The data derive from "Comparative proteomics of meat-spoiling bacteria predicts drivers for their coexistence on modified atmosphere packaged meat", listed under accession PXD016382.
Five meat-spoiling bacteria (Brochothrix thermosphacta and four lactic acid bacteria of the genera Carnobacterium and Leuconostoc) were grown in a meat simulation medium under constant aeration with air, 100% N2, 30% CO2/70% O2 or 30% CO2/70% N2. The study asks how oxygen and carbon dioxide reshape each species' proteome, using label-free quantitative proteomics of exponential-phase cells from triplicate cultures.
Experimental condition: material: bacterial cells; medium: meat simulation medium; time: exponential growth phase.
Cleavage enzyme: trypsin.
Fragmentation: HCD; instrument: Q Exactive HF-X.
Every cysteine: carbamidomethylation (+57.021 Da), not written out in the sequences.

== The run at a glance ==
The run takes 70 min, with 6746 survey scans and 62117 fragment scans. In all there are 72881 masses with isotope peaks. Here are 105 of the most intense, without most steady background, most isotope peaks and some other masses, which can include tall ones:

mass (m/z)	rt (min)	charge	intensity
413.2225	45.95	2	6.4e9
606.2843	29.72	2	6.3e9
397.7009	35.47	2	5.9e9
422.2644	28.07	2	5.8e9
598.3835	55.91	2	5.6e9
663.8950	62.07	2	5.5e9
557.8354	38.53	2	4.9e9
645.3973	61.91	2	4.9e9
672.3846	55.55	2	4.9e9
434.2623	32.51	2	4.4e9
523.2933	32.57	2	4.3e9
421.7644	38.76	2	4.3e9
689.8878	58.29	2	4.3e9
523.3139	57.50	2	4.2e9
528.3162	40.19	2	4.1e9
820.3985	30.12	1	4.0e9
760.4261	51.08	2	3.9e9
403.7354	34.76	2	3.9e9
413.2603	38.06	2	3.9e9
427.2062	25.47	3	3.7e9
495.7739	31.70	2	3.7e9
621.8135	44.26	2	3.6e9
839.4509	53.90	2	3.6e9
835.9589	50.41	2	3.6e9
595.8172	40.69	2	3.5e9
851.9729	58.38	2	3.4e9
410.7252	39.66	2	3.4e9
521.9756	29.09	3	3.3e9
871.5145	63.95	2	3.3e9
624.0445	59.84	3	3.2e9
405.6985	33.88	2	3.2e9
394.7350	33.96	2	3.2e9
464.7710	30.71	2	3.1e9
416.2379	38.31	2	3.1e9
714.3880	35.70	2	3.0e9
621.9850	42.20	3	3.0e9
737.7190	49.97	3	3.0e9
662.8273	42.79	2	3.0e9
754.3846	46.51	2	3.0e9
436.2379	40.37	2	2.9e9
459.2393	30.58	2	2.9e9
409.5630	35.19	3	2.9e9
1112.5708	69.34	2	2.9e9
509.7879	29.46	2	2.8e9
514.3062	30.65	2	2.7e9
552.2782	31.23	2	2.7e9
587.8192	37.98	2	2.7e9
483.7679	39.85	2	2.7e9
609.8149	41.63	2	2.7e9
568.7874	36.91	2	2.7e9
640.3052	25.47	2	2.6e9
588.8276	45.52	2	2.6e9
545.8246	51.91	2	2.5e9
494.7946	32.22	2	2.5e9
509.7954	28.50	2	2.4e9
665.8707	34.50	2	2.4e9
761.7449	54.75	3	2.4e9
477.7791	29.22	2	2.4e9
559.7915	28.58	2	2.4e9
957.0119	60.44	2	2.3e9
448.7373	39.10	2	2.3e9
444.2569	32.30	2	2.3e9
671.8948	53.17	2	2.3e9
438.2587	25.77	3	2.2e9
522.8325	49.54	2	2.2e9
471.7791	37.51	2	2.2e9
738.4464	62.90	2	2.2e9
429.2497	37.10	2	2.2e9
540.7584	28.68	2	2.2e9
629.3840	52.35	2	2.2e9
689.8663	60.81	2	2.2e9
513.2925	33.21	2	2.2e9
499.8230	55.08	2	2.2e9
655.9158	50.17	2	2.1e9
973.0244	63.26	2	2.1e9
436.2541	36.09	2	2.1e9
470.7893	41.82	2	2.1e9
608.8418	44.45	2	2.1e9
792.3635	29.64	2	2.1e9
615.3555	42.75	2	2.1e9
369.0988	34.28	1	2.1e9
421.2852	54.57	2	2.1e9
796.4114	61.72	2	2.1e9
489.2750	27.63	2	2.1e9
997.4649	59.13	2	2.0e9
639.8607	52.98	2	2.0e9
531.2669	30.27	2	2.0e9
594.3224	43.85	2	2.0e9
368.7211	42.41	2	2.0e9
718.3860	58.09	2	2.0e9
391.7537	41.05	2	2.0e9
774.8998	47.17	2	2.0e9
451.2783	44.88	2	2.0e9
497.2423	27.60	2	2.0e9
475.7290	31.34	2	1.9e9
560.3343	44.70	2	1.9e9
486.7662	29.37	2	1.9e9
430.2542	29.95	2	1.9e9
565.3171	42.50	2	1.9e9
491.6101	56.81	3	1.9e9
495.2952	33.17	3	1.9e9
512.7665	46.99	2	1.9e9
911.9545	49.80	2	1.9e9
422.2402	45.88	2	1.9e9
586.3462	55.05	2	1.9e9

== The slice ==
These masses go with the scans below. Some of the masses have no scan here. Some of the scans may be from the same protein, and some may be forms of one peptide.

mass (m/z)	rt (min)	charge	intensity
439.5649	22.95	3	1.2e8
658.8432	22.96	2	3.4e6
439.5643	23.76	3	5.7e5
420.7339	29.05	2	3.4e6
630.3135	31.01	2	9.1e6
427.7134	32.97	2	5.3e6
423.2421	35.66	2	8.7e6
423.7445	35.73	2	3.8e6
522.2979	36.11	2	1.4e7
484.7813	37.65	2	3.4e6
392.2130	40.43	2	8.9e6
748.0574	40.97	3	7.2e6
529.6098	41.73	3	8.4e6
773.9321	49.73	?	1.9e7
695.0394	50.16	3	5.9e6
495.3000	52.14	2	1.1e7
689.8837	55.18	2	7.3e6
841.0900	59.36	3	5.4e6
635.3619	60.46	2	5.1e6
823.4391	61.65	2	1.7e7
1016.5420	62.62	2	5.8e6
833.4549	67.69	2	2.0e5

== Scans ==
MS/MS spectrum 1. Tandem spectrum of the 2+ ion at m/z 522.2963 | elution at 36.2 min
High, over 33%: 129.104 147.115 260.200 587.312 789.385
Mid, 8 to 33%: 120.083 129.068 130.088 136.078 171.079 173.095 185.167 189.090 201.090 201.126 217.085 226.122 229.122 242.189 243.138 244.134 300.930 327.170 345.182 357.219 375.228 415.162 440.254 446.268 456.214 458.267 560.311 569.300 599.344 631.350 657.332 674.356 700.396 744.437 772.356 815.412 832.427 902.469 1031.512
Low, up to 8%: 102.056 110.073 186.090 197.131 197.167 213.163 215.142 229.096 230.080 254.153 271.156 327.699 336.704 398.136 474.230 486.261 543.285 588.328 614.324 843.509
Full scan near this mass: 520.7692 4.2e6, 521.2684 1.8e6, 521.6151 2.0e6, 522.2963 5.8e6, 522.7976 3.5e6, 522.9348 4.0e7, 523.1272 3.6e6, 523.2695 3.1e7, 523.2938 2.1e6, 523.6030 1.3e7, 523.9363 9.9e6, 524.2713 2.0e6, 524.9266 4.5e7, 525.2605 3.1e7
Labelled peaks: {"y1 +K": 147.12, "y2 +L": 260.20, "y5 +NQE": 631.35, "y6 +I": 744.44, "y7 +V": 843.51, "b2 +EA": 201.09, "y1-H2O": 129.10, "y1-NH3": 130.09, "y2-H2O": 242.19, "y5-NH3": 614.32, "a1": 102.06, "a2": 173.10}
Rank 1: EAVINQELK
How sure: 0.90
Runners-up: none
Protein: histidine kinase (CKN69_07250, A0A5F0MV19)

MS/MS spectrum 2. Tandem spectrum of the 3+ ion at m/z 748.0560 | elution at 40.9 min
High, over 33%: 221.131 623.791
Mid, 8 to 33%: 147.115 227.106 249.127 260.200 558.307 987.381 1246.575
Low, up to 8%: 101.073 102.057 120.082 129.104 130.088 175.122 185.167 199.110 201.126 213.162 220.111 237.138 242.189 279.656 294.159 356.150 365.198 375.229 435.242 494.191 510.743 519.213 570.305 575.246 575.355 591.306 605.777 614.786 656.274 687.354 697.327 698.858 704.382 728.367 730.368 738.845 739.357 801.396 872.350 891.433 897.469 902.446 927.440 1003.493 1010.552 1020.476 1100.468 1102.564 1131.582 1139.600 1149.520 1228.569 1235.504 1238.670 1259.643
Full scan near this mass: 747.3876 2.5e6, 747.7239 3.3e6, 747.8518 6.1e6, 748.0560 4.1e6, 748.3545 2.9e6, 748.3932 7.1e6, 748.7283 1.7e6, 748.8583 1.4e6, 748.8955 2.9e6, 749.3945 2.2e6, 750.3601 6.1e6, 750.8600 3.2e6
Labelled peaks: {"y1 +R": 175.12, "y5": 558.31, "y5^2+": 279.66, "y6 +E": 687.35, "y7 +N": 801.40, "y8 +T": 902.45, "y9 +T": 1003.49, "y10 +V": 1102.56, "b2 +IV": 213.16, "b8": 897.47, "b9 +I": 1010.55, "b10 +E": 1139.60, "b10^2+": 570.31, "b11 +V": 1238.67, "a2": 185.17, "immonium Q": 101.07, "immonium E": 102.06, "immonium F": 120.08}
Rank 1: IVTNHQGFIEVTTNEPQGTR picked at isotope +1
How sure: 0.90
Runners-up: none
Protein: histidine kinase (CKN69_07250, A0A5F0MV19)

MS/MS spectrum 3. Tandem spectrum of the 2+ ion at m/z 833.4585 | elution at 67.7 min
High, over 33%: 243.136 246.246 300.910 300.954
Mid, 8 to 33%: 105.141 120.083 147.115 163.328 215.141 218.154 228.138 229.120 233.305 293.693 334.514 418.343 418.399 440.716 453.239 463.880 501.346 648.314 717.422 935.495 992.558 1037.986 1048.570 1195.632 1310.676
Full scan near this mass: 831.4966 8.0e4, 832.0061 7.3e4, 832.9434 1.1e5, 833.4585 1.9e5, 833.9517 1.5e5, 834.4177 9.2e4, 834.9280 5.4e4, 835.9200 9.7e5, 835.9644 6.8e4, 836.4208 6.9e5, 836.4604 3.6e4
Labelled peaks: {"y1 +K": 147.12, "y2 +A": 218.15, "y5 +GLL": 501.35, "y7 +SE": 717.42, "y8 +W[Dioxidation]": 935.50, "y9 +I": 1048.57, "y11 +DF": 1310.68, "b2 +EL": 243.14, "b4-H2O": 453.24, "a2": 215.14, "int(LD)": 229.12, "immonium F": 120.08}
Rank 1: ELLDFIW[Dioxidation]SEGLLAK
How sure: 0.90
Runners-up: none
Protein: Uncharacterized protein (CKN69_03375, A0A2R7ZQX7)

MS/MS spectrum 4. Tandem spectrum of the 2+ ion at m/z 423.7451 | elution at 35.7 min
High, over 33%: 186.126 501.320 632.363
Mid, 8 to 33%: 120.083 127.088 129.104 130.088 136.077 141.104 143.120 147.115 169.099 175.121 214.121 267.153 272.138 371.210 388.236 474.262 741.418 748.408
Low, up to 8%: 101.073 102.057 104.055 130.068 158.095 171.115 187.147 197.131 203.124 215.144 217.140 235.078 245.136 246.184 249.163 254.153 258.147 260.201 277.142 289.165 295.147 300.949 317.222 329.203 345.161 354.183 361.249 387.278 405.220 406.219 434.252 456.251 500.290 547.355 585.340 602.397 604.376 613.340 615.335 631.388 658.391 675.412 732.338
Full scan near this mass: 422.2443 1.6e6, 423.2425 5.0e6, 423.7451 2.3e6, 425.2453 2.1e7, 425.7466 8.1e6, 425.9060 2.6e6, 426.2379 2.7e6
Labelled peaks: {"y1 +R": 175.12, "y2 +N": 289.17, "y3 +V": 388.24, "y4 +L": 501.32, "y5 +M": 632.36, "b2 +NV": 214.12, "b3 +M": 345.16, "y1-NH3": 158.10, "y2-NH3": 272.14, "y3-NH3": 371.21, "y5-NH3": 615.34, "a2": 186.13, "int(ML-CO)": 217.14, "int(ML)": 245.14, "immonium M": 104.06}
Rank 1: NVMLVNR picked at isotope +1
How sure: 0.99
Runners-up: none
Protein: histidine kinase (CKN69_07250, A0A5F0MV19)

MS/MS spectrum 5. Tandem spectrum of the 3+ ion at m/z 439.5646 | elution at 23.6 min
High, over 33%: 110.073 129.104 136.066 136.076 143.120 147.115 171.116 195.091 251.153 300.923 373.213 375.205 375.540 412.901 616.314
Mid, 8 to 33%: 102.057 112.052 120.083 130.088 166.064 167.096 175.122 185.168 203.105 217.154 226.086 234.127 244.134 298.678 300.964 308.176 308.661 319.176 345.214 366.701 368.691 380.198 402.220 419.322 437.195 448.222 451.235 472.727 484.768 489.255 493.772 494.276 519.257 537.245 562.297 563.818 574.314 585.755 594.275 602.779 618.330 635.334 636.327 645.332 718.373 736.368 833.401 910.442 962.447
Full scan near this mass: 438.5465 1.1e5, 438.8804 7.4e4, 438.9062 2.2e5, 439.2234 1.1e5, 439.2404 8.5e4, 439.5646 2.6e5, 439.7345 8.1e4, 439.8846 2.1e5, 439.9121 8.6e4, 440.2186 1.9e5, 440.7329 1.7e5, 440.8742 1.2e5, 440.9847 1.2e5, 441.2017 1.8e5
Labelled peaks: {"y1 +K": 147.12, "y3 +PE": 373.21, "y6 +PEH": 736.37, "y6^2+": 368.69, "y8 +SS": 910.44, "b2 +GH": 195.09, "b3 +L": 308.18, "b5 +VS": 494.28, "y1-H2O": 129.10, "y1-NH3": 130.09, "y6-H2O": 718.37, "a2": 167.10, "immonium E": 102.06, "immonium H": 110.07}
Rank 1: GHLVSSPEHPEK
How sure: 0.99
Runners-up: none
Protein: Uncharacterized protein (CKN69_03375, A0A2R7ZQX7)

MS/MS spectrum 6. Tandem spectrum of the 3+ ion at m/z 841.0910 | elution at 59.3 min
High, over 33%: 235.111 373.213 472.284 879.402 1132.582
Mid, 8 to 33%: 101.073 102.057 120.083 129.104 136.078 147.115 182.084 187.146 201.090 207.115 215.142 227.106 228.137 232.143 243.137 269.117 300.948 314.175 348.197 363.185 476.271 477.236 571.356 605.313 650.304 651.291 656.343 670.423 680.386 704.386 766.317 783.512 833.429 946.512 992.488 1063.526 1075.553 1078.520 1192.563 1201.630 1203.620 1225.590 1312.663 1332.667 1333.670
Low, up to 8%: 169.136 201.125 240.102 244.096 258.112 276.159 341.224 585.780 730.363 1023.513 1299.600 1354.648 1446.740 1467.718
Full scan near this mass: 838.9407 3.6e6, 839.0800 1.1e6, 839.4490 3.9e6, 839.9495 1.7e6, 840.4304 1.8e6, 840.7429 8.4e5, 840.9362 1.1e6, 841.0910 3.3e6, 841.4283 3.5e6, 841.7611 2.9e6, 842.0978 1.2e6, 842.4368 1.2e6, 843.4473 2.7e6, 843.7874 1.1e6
Labelled peaks: {"y1 +K": 147.12, "y2 +E": 276.16, "y3 +P": 373.21, "y4 +V": 472.28, "y5 +V": 571.36, "y6 +V": 670.42, "y7 +L": 783.51, "y11": 1201.63, "b5": 651.29, "b6 +D": 766.32, "b7 +I": 879.40, "b8 +I": 992.49, "b9 +A": 1063.53, "b10 +E": 1192.56, "y1-H2O": 129.10, "y12-NH3": 1312.66, "y12-H2O^2+": 656.34, "b2-NH3": 227.11, "int(IAE)": 314.18, "immonium Q": 101.07, "immonium E": 102.06, "immonium F": 120.08}
Rank 1: KDEFMDIIAEQN[Deamidated]GDMLVVVPEK
How sure: 0.95
Runners-up: none
Protein: Uncharacterized protein (CKN69_03375, A0A2R7ZQX7)

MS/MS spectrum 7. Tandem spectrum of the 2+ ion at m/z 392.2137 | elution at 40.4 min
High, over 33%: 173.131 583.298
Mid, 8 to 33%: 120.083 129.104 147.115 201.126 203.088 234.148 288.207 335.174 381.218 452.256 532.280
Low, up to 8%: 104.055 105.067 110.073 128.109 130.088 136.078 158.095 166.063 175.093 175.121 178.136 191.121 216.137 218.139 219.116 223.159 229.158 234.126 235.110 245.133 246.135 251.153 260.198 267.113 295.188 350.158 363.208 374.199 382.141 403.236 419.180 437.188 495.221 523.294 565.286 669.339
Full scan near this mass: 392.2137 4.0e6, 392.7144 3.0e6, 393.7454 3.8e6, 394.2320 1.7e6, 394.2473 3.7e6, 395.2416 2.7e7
Labelled peaks: {"y1 +K": 147.12, "y2 +S": 234.15, "y3 +F": 381.22, "y4 +A": 452.26, "y5 +M": 583.30, "b2 +SI": 201.13, "y1-H2O": 129.10, "y1-NH3": 130.09, "y2-H2O": 216.14, "y3-H2O": 363.21, "y5-H2O": 565.29, "a2": 173.13, "int(MA-CO)": 175.09, "int(AF-CO)": 191.12, "int(MA)": 203.09, "int(AF)": 219.12, "int(FS)": 235.11, "int(IM)": 245.13, "int(MAF)": 350.16, "int(MAFS)": 437.19, "immonium M": 104.06, "immonium F": 120.08}
Rank 1: SIMAFSK
How sure: 0.99
Runners-up: none
Protein: Uncharacterized protein (CKN69_03375, A0A2R7ZQX7)

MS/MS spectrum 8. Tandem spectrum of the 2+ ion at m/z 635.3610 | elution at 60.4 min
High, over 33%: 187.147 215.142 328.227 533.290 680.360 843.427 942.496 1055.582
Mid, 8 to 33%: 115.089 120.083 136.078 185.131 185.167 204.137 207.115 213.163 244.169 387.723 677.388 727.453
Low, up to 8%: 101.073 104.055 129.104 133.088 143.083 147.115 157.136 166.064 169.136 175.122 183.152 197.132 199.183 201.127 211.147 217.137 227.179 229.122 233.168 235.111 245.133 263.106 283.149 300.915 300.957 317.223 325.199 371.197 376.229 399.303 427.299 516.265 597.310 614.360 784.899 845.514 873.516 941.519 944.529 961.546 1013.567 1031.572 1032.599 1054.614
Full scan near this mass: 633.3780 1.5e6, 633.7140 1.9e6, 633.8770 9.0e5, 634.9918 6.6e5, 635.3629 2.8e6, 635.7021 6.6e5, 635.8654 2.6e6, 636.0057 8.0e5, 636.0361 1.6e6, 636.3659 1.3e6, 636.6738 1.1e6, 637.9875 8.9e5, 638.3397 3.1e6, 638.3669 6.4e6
Labelled peaks: {"y1 +R": 175.12, "y4 +PFN": 533.29, "y5 +F": 680.36, "y6 +Y": 843.43, "y7 +V": 942.50, "y8 +L": 1055.58, "b2 +TI": 215.14, "b3 +L": 328.23, "b4 +V": 427.30, "y4-NH3": 516.27, "b2-H2O": 197.13, "a2": 187.15, "a4": 399.30, "int(LV-CO)": 185.17, "int(IL-CO)": 199.18, "int(LV)": 213.16, "int(FP-CO)": 217.14, "int(IL)": 227.18, "int(FP)": 245.13, "int(LVY)": 376.23, "immonium F": 120.08, "immonium Y": 136.08}
Rank 1: TILVYFPFNR
How sure: 0.99
Runners-up: none
Protein: Signal peptidase I (lepB, A0A2R8A0Y9)
Probable second peptide in the scan: LYRPFPVASFIEQLPK, charge 3, m/z 635.70; its peaks: y1 147.12, y2 244.17, y5 614.36, b5 677.39, b7 873.52, y8 961.55

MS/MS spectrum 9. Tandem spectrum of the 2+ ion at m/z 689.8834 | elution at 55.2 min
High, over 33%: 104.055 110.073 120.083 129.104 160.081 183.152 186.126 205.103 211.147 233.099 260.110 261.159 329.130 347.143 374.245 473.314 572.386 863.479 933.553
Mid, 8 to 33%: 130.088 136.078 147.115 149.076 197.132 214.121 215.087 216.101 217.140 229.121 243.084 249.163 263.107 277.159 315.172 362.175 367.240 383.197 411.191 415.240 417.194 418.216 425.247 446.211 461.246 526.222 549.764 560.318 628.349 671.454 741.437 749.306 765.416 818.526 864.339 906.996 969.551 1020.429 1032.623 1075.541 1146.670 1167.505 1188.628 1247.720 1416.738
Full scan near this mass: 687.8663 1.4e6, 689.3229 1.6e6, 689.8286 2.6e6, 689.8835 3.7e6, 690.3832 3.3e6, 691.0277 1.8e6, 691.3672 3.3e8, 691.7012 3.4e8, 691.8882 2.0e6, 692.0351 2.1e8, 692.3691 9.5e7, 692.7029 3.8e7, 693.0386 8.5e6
Labelled peaks: {"y1 +K": 147.12, "y2 +N": 261.16, "y3 +L": 374.25, "y4 +V": 473.31, "y5 +V": 572.39, "y6 +V": 671.45, "y7 +F": 818.53, "y8 +D": 933.55, "y9 +V": 1032.62, "y10 +N": 1146.67, "y11 +T": 1247.72, "b2 +MT": 233.10, "b3 +N": 347.14, "b4 +V": 446.21, "y1-H2O": 129.10, "y1-NH3": 130.09, "b2-H2O": 215.09, "b3-H2O": 329.13, "a2": 205.10, "a4": 418.22, "int(NV-CO)": 186.13, "int(NV)": 214.12, "int(TN)": 216.10, "int(DF)": 263.11, "int(TNV)": 315.17, "int(VDF)": 362.18, "int(VDFV)": 461.25, "immonium M": 104.06, "immonium F": 120.08}
Rank 1: MTNVDFVVVLNK
How sure: 0.99
Runners-up: none
Protein: histidine kinase (CKN69_07250, A0A5F0MV19)

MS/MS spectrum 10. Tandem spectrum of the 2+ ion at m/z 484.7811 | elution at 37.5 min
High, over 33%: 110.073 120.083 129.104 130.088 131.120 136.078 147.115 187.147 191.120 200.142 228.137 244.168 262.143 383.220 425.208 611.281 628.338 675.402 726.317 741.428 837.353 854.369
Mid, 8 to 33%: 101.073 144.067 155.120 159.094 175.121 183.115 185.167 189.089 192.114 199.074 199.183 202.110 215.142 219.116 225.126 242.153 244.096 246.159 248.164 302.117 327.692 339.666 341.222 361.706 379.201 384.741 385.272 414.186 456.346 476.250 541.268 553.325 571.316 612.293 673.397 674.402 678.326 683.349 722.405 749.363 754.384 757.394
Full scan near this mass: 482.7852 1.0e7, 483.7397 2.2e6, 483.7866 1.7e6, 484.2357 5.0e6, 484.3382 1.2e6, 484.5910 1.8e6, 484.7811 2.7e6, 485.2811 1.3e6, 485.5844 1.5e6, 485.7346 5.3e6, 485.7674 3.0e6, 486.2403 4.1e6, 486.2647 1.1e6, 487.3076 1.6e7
Labelled peaks: {"y1 +K": 147.12, "b2 +KA": 200.14, "y1-NH3": 130.09, "b2-NH3": 183.12, "immonium Y": 136.08}
Rank 1: KAAYSTSIK
How sure: 0.85
Runners-up: none
Protein: Prenyltransferase (CKN69_02235, A0A7Z8G5F1)

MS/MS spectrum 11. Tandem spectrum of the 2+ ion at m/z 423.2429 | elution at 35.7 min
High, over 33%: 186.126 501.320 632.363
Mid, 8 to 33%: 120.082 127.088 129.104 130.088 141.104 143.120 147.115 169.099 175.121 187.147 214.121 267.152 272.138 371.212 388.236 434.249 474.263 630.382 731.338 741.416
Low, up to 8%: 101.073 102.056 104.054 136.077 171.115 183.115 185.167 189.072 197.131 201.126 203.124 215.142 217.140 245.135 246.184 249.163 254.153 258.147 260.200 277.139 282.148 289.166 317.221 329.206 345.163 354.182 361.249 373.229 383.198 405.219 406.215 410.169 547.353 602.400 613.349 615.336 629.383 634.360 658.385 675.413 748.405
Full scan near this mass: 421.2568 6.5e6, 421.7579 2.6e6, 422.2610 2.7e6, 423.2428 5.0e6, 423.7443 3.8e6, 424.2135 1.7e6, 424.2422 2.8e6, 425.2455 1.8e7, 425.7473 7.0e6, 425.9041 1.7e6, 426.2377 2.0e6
Labelled peaks: {"y1 +R": 175.12, "y2 +N": 289.17, "y3 +V": 388.24, "y4 +L": 501.32, "y5 +M": 632.36, "b2 +NV": 214.12, "b3 +M": 345.16, "y2-NH3": 272.14, "y3-NH3": 371.21, "y5-NH3": 615.34, "a2": 186.13, "int(ML-CO)": 217.14, "int(ML)": 245.14, "immonium M": 104.05}
Rank 1: NVMLVNR
How sure: 0.80
Runners-up: none
Protein: histidine kinase (CKN69_07250, A0A5F0MV19), if the peptide is right

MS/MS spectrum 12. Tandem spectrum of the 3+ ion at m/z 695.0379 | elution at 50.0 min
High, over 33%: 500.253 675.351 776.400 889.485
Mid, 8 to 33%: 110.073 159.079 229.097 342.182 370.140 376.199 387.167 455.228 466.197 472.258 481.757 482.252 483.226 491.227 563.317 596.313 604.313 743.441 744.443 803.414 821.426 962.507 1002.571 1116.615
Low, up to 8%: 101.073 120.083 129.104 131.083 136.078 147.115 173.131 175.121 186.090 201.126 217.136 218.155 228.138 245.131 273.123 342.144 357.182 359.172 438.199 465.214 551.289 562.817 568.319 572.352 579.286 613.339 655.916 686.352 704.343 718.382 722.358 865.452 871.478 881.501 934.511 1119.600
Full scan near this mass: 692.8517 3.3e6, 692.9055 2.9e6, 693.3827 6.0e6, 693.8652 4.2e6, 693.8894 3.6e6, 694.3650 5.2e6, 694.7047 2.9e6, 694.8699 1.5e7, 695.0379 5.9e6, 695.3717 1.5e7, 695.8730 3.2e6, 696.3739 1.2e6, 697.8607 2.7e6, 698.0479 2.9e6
Labelled peaks: {"y1 +K": 147.12, "y2 +A": 218.16, "y7": 718.38, "y8 +F": 865.45, "y9 +P": 962.51, "y9^2+": 481.76, "b2 +LS": 201.13, "b7": 722.36, "b8 +V": 821.43, "b9 +I": 934.51, "b11 +GQ": 1119.60, "y1-H2O": 129.10, "y6-H2O": 613.34, "b7-H2O": 704.34, "b8-H2O": 803.41, "a2": 173.13, "immonium Q": 101.07, "immonium H": 110.07, "immonium F": 120.08}
Rank 1: LSHPDATVIGQPFSNLADAK picked at isotope +2
How sure: 0.90
Runners-up: none
Protein: histidine kinase (CKN69_07250, A0A5F0MV19)

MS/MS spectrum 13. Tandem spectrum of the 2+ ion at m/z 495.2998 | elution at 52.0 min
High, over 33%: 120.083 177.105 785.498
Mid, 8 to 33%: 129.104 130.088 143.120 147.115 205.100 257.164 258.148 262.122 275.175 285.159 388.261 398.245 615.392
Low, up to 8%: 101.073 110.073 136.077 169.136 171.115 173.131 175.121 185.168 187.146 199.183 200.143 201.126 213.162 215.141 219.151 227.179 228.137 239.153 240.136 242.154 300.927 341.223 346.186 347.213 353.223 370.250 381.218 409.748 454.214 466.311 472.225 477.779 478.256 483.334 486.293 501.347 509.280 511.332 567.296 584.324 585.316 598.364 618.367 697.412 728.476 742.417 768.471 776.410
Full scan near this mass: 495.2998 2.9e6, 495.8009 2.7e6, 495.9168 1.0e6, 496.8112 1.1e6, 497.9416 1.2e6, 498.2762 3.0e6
Labelled peaks: {"y1 +K": 147.12, "y2 +Q": 275.18, "y3 +I": 388.26, "y4 +L": 501.35, "y5 +N": 615.39, "y6 +L": 728.48, "y7 +G": 785.50, "b2 +GF": 205.10, "b3 +G": 262.12, "y1-H2O": 129.10, "y1-NH3": 130.09, "y2-H2O": 257.16, "y2-NH3": 258.15, "y3-H2O": 370.25, "y4-H2O": 483.33, "y5-NH3": 598.36, "y7-NH3": 768.47, "b5-NH3": 472.23, "b6-H2O": 584.32, "b6-NH3": 585.32, "b7-H2O": 697.41, "a2": 177.11, "precursor-H2O^2+": 486.29, "int(GL-CO)": 143.12, "int(GL)": 171.12, "int(LI-CO)": 199.18, "int(LN-CO)": 200.14, "int(LI)": 227.18, "int(LN)": 228.14, "int(IQ)": 242.15, "int(GLN)": 285.16, "int(LNL)": 341.22, "int(GLNL)": 398.25, "immonium Q": 101.07, "immonium F": 120.08}
Rank 1: GFGLNLIQK
How sure: 0.99
Runners-up: none
Protein: histidine kinase (CKN69_07250, A0A5F0MV19)

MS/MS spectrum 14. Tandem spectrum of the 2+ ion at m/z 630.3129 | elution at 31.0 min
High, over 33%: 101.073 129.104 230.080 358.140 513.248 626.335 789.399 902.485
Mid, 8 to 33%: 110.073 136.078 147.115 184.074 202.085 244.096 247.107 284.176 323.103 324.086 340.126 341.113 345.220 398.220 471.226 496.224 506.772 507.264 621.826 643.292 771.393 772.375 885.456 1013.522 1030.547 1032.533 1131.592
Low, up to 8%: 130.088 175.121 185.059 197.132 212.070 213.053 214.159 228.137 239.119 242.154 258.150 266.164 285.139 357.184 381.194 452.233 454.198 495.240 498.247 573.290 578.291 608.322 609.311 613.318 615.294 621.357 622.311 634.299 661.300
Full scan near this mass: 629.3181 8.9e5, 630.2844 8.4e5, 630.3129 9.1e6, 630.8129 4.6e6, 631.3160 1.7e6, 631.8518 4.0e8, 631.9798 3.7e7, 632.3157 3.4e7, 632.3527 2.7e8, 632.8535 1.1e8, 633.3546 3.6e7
Labelled peaks: {"y1 +K": 147.12, "y2 +H": 284.18, "y3 +N": 398.22, "y4 +D": 513.25, "y5 +I": 626.34, "y6 +Y": 789.40, "y7 +L": 902.49, "y8 +Q": 1030.55, "y9^2+ +D": 573.29, "b2 +ND": 230.08, "b3 +Q": 358.14, "b4 +L": 471.23, "y1-H2O": 129.10, "y1-NH3": 130.09, "y2-H2O": 266.16, "y3-NH3": 381.19, "y4-H2O": 495.24, "y4-NH3": 496.22, "y5-H2O": 608.32, "y5-NH3": 609.31, "y6-H2O": 771.39, "y6-NH3": 772.38, "y7-NH3": 885.46, "y8-NH3": 1013.52, "y8-H2O^2+": 506.77, "y8-NH3^2+": 507.26, "b2-H2O": 212.07, "b2-NH3": 213.05, "b3-H2O": 340.13, "b3-NH3": 341.11, "b4-NH3": 454.20, "a2": 202.09, "int(QL-CO)": 214.16, "int(QL)": 242.15, "int(DQ)": 244.10, "int(DQL)": 357.18, "immonium Q": 101.07, "immonium H": 110.07, "immonium Y": 136.08}
Rank 1: NDQLYIDNHK
How sure: 0.99
Runners-up: none
Protein: Signal peptidase I (lepB, A0A2R8A0Y9)

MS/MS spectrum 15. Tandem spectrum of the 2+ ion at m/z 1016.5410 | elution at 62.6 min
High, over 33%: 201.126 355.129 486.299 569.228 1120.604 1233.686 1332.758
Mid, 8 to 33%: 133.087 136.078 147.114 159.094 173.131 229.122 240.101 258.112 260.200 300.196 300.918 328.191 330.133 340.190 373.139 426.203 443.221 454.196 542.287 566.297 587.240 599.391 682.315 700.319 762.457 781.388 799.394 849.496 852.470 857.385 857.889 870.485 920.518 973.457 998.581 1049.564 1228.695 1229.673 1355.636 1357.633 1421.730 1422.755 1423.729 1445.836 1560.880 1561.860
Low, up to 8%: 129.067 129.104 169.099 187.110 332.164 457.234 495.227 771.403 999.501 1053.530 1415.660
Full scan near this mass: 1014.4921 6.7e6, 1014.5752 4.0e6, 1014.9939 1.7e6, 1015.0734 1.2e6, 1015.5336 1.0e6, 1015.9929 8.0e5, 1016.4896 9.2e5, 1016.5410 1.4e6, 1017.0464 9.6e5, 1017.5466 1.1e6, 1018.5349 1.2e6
Labelled peaks: {"y1 +K": 147.11, "y2 +L": 260.20, "y4 +PE": 486.30, "y5 +L": 599.39, "y6 +Y": 762.46, "y8 +AS": 920.52, "y9 +E": 1049.56, "y10 +A": 1120.60, "y11 +L": 1233.69, "y12 +V": 1332.76, "y13 +I": 1445.84, "y14 +D": 1560.88, "b2 +EQ": 258.11, "b3 +D": 373.14, "b5 +VD": 587.24, "b6 +I": 700.32, "b7 +V": 799.39, "y1-H2O": 129.10, "b2-H2O": 240.10, "b3-H2O": 355.13, "b4-H2O": 454.20, "b5-H2O": 569.23, "b6-H2O": 682.32, "b7-H2O": 781.39, "int(DI-CO)": 201.13, "int(DI)": 229.12, "int(VDI)": 328.19, "int(DVD)": 330.13, "int(LPE)": 340.19, "int(DVDI)": 443.22, "immonium Y": 136.08}
Rank 1: EQDVDIVLAEASYLPELK
How sure: 0.99
Runners-up: none
Protein: histidine kinase (CKN69_07250, A0A5F0MV19)

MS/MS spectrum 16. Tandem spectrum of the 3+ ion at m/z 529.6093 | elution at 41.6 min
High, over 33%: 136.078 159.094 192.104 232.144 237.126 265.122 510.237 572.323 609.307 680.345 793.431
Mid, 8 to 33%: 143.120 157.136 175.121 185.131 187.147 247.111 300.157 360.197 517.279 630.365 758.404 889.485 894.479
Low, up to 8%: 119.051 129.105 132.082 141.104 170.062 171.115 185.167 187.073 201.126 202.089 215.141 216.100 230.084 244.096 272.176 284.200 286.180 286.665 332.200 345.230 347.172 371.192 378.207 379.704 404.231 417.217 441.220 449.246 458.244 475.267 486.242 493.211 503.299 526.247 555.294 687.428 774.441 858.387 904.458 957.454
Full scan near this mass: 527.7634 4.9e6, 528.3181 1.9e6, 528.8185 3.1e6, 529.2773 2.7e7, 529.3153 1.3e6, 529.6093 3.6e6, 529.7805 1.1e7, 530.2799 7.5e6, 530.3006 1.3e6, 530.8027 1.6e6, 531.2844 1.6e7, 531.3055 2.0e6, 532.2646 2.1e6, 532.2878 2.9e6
Labelled peaks: {"y1 +R": 175.12, "y3 +GI": 345.23, "y5 +GD": 517.28, "y6 +L": 630.37, "b8": 858.39, "b9 +V": 957.45, "y9-H2O^2+": 449.25, "b5-H2O": 526.25, "immonium Y": 136.08}
Rank 1: GHYSVQEGVLGDGIR
How sure: 0.90
Runners-up: none
Protein: histidine kinase (CKN69_07250, A0A5F0MV19)
Probable second peptide in the scan: ADIWPATQR, charge 2, m/z 529.28; its peaks: b2 187.07, b3 300.16, y3 404.23, y4 475.27, b4 486.24, y5 572.32, y6 758.40

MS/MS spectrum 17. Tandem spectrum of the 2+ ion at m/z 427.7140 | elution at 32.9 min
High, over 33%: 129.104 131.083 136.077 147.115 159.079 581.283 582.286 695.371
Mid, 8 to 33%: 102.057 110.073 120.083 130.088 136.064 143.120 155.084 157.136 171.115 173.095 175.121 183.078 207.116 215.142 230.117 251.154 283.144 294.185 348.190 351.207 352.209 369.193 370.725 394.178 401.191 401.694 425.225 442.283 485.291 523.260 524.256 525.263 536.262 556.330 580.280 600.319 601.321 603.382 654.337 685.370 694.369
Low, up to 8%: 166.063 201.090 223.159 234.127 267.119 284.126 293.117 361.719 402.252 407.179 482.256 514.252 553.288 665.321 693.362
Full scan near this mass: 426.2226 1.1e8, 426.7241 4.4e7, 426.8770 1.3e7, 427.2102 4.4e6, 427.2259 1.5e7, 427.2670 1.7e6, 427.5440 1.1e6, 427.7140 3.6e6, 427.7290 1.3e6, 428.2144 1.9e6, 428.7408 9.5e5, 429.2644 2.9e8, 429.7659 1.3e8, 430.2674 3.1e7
Labelled peaks: {"y1 +K": 147.12, "y2 +F": 294.19, "y3 +M": 425.23, "y4 +Q": 553.29, "y5 +T": 654.34, "b2 +EA": 201.09, "y1-H2O": 129.10, "y1-NH3": 130.09, "y4-NH3": 536.26, "b2-H2O": 183.08, "b3-H2O": 284.13, "a1": 102.06, "a2": 173.10, "immonium F": 120.08}
Rank 1: EATQMFK
How sure: 0.99
Runners-up: none
Protein: histidine kinase (CKN69_07250, A0A5F0MV19)

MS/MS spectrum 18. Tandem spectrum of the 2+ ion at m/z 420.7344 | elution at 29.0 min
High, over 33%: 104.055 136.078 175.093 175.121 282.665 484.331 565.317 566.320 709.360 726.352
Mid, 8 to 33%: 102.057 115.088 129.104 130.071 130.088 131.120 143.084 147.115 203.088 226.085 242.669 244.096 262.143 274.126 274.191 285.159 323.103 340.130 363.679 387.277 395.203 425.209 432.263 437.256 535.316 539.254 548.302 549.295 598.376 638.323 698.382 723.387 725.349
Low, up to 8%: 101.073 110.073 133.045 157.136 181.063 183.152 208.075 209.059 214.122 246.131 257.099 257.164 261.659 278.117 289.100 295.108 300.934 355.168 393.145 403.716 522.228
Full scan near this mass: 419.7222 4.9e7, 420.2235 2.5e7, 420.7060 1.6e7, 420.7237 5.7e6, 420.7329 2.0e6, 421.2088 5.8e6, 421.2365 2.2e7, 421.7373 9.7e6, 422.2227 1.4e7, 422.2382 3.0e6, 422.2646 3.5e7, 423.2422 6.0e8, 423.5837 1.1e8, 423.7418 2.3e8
Labelled peaks: {"y1 +K": 147.12, "y5": 535.32, "y6 +Y": 698.38, "b2 +AA": 143.08, "y1-NH3": 130.09, "a2": 115.09, "immonium Y": 136.08}
Rank 1: AAYSTSIK
How sure: 0.90
Runners-up: none
Protein: Prenyltransferase (CKN69_02235, A0A7Z8G5F1)

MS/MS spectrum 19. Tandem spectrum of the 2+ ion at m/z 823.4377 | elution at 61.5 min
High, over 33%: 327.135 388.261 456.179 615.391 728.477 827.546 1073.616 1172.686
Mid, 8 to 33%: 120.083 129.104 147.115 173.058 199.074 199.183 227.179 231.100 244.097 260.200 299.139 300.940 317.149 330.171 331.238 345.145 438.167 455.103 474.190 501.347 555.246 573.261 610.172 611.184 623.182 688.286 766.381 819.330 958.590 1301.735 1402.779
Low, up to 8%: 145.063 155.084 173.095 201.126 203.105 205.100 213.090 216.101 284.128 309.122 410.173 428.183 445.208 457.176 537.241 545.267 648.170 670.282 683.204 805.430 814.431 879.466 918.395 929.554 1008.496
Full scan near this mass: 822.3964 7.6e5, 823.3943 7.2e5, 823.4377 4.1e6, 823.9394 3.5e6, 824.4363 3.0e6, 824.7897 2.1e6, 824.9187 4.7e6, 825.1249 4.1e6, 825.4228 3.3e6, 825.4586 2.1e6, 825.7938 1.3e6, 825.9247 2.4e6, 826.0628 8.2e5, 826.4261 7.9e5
Labelled peaks: none made
Rank 1: no peptide assigned

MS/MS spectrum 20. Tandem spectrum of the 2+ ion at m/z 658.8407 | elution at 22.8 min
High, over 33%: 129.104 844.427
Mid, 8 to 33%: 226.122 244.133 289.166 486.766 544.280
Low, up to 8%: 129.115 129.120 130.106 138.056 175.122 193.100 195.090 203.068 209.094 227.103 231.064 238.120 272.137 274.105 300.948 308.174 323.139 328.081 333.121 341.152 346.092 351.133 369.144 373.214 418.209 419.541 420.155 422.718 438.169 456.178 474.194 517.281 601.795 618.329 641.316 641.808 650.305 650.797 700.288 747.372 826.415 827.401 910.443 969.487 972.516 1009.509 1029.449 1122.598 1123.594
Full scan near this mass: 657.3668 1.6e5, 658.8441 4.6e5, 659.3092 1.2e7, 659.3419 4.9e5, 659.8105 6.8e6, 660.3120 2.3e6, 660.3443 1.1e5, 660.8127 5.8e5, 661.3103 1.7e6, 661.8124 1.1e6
The same neutral mass as scan 5, at another charge. Shared peaks include that scan's b2, b3, y3 and y8.
Labelled peaks: {"y3 +PEK": 373.21, "y8": 910.44, "y9 +V": 1009.51, "y10 +L": 1122.60, "b2 +GH": 195.09, "b3 +L": 308.17, "y1-H2O": 129.10, "y1-H2O isotope": 130.11, "y10 isotope": 1123.59}
Rank 1: GHLVSSPEHPEK
How sure: 0.90
Runners-up: none
Protein: Uncharacterized protein (CKN69_03375, A0A2R7ZQX7)
Probable second peptide in the scan: DDDKPETVENR, charge 2, m/z 659.31; its peaks: y1 175.12, b2 231.06, y2 289.17, b3 346.09, y3 418.21, y4 517.28, y5 618.33, b6 700.29, y6 747.37, y7 844.43, b9 1029.45

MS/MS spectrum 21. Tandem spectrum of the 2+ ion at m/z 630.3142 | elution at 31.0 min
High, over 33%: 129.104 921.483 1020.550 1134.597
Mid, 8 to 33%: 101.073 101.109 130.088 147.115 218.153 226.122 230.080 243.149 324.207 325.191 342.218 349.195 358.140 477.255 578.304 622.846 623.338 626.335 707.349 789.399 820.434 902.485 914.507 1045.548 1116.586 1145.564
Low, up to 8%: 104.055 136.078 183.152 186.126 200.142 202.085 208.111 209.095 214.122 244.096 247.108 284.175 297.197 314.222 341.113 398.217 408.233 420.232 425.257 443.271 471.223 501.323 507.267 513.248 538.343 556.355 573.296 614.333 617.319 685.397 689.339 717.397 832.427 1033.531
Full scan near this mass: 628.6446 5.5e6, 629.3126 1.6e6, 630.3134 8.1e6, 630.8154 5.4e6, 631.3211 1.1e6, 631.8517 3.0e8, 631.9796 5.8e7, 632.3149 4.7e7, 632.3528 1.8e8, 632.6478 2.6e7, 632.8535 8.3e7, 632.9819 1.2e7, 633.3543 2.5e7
The same precursor as scan 14 and at about the same time. Recurring here: that scan's y1, y2, y3, y4, y5, y6, y7 and y9^2+.
Labelled peaks: {"y1 +K": 147.12, "y2 +H": 284.18, "y3 +N": 398.22, "y4 +D": 513.25, "y5 +I": 626.34, "y6 +Y": 789.40, "y7 +L": 902.49, "y9 +DQ": 1145.56, "y9^2+": 573.30, "b2 +ND": 230.08, "b3 +Q": 358.14, "b4 +L": 471.22, "y1-H2O": 129.10, "y1-NH3": 130.09, "y8-NH3^2+": 507.27, "b3-NH3": 341.11, "a2": 202.09, "immonium Q": 101.07, "immonium K": 101.11, "immonium Y": 136.08}
Rank 1: NDQLYIDNHK
How sure: 0.99
Runners-up: none
Protein: Signal peptidase I (lepB, A0A2R8A0Y9)

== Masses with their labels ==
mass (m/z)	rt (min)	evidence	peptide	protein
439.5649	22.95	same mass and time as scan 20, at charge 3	GHLVSSPEHPEK	Uncharacterized protein (A0A2R7ZQX7)
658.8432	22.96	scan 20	GHLVSSPEHPEK	Uncharacterized protein (A0A2R7ZQX7)
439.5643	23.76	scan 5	GHLVSSPEHPEK	Uncharacterized protein (A0A2R7ZQX7)
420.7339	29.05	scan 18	AAYSTSIK	Prenyltransferase (A0A7Z8G5F1)
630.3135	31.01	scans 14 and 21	NDQLYIDNHK	lepB
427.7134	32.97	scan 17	EATQMFK	histidine kinase (A0A5F0MV19)
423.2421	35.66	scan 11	NVMLVNR (uncertain)	histidine kinase (A0A5F0MV19), if the peptide is right
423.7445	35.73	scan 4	NVMLVNR picked at isotope +1	histidine kinase (A0A5F0MV19)
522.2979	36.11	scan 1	EAVINQELK	histidine kinase (A0A5F0MV19)
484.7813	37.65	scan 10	KAAYSTSIK	Prenyltransferase (A0A7Z8G5F1)
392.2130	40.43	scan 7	SIMAFSK	Uncharacterized protein (A0A2R7ZQX7)
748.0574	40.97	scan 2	IVTNHQGFIEVTTNEPQGTR picked at isotope +1	histidine kinase (A0A5F0MV19)
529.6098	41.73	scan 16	GHYSVQEGVLGDGIR	histidine kinase (A0A5F0MV19)
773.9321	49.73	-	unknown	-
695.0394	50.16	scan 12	LSHPDATVIGQPFSNLADAK picked at isotope +2	histidine kinase (A0A5F0MV19)
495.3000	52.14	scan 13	GFGLNLIQK	histidine kinase (A0A5F0MV19)
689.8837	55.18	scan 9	MTNVDFVVVLNK	histidine kinase (A0A5F0MV19)
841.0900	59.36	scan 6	KDEFMDIIAEQN[Deamidated]GDMLVVVPEK	Uncharacterized protein (A0A2R7ZQX7)
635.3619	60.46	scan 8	TILVYFPFNR	lepB
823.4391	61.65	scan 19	unknown	-
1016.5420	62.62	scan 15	EQDVDIVLAEASYLPELK	histidine kinase (A0A5F0MV19)
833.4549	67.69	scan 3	ELLDFIW[Dioxidation]SEGLLAK	Uncharacterized protein (A0A2R7ZQX7)

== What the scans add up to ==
- Scans 1, 2, 4, 9, 12, 13, 15, 16 and 17: 9 peptides of histidine kinase (CKN69_07250, A0A5F0MV19). These scans cover residues 87-98, 103-122, 129-143, 239-252, 406-423, 444-452 and 499-527 of its 540 residues. Scan 11 may belong here too.
- Scans 3, 5, 6, 7 and 20: 4 peptides of Uncharacterized protein (CKN69_03375, A0A2R7ZQX7). These scans cover residues 8-33 and 41-69 of its 95 residues.
- Scans 8, 14 and 21: 2 peptides of Signal peptidase I (lepB, A0A2R8A0Y9). These scans cover residues 91-100 and 166-175 of its 179 residues.
- Scans 10 and 18: 2 peptides of Prenyltransferase (CKN69_02235, A0A7Z8G5F1). These scans cover residues 238-246 of its 273 residues.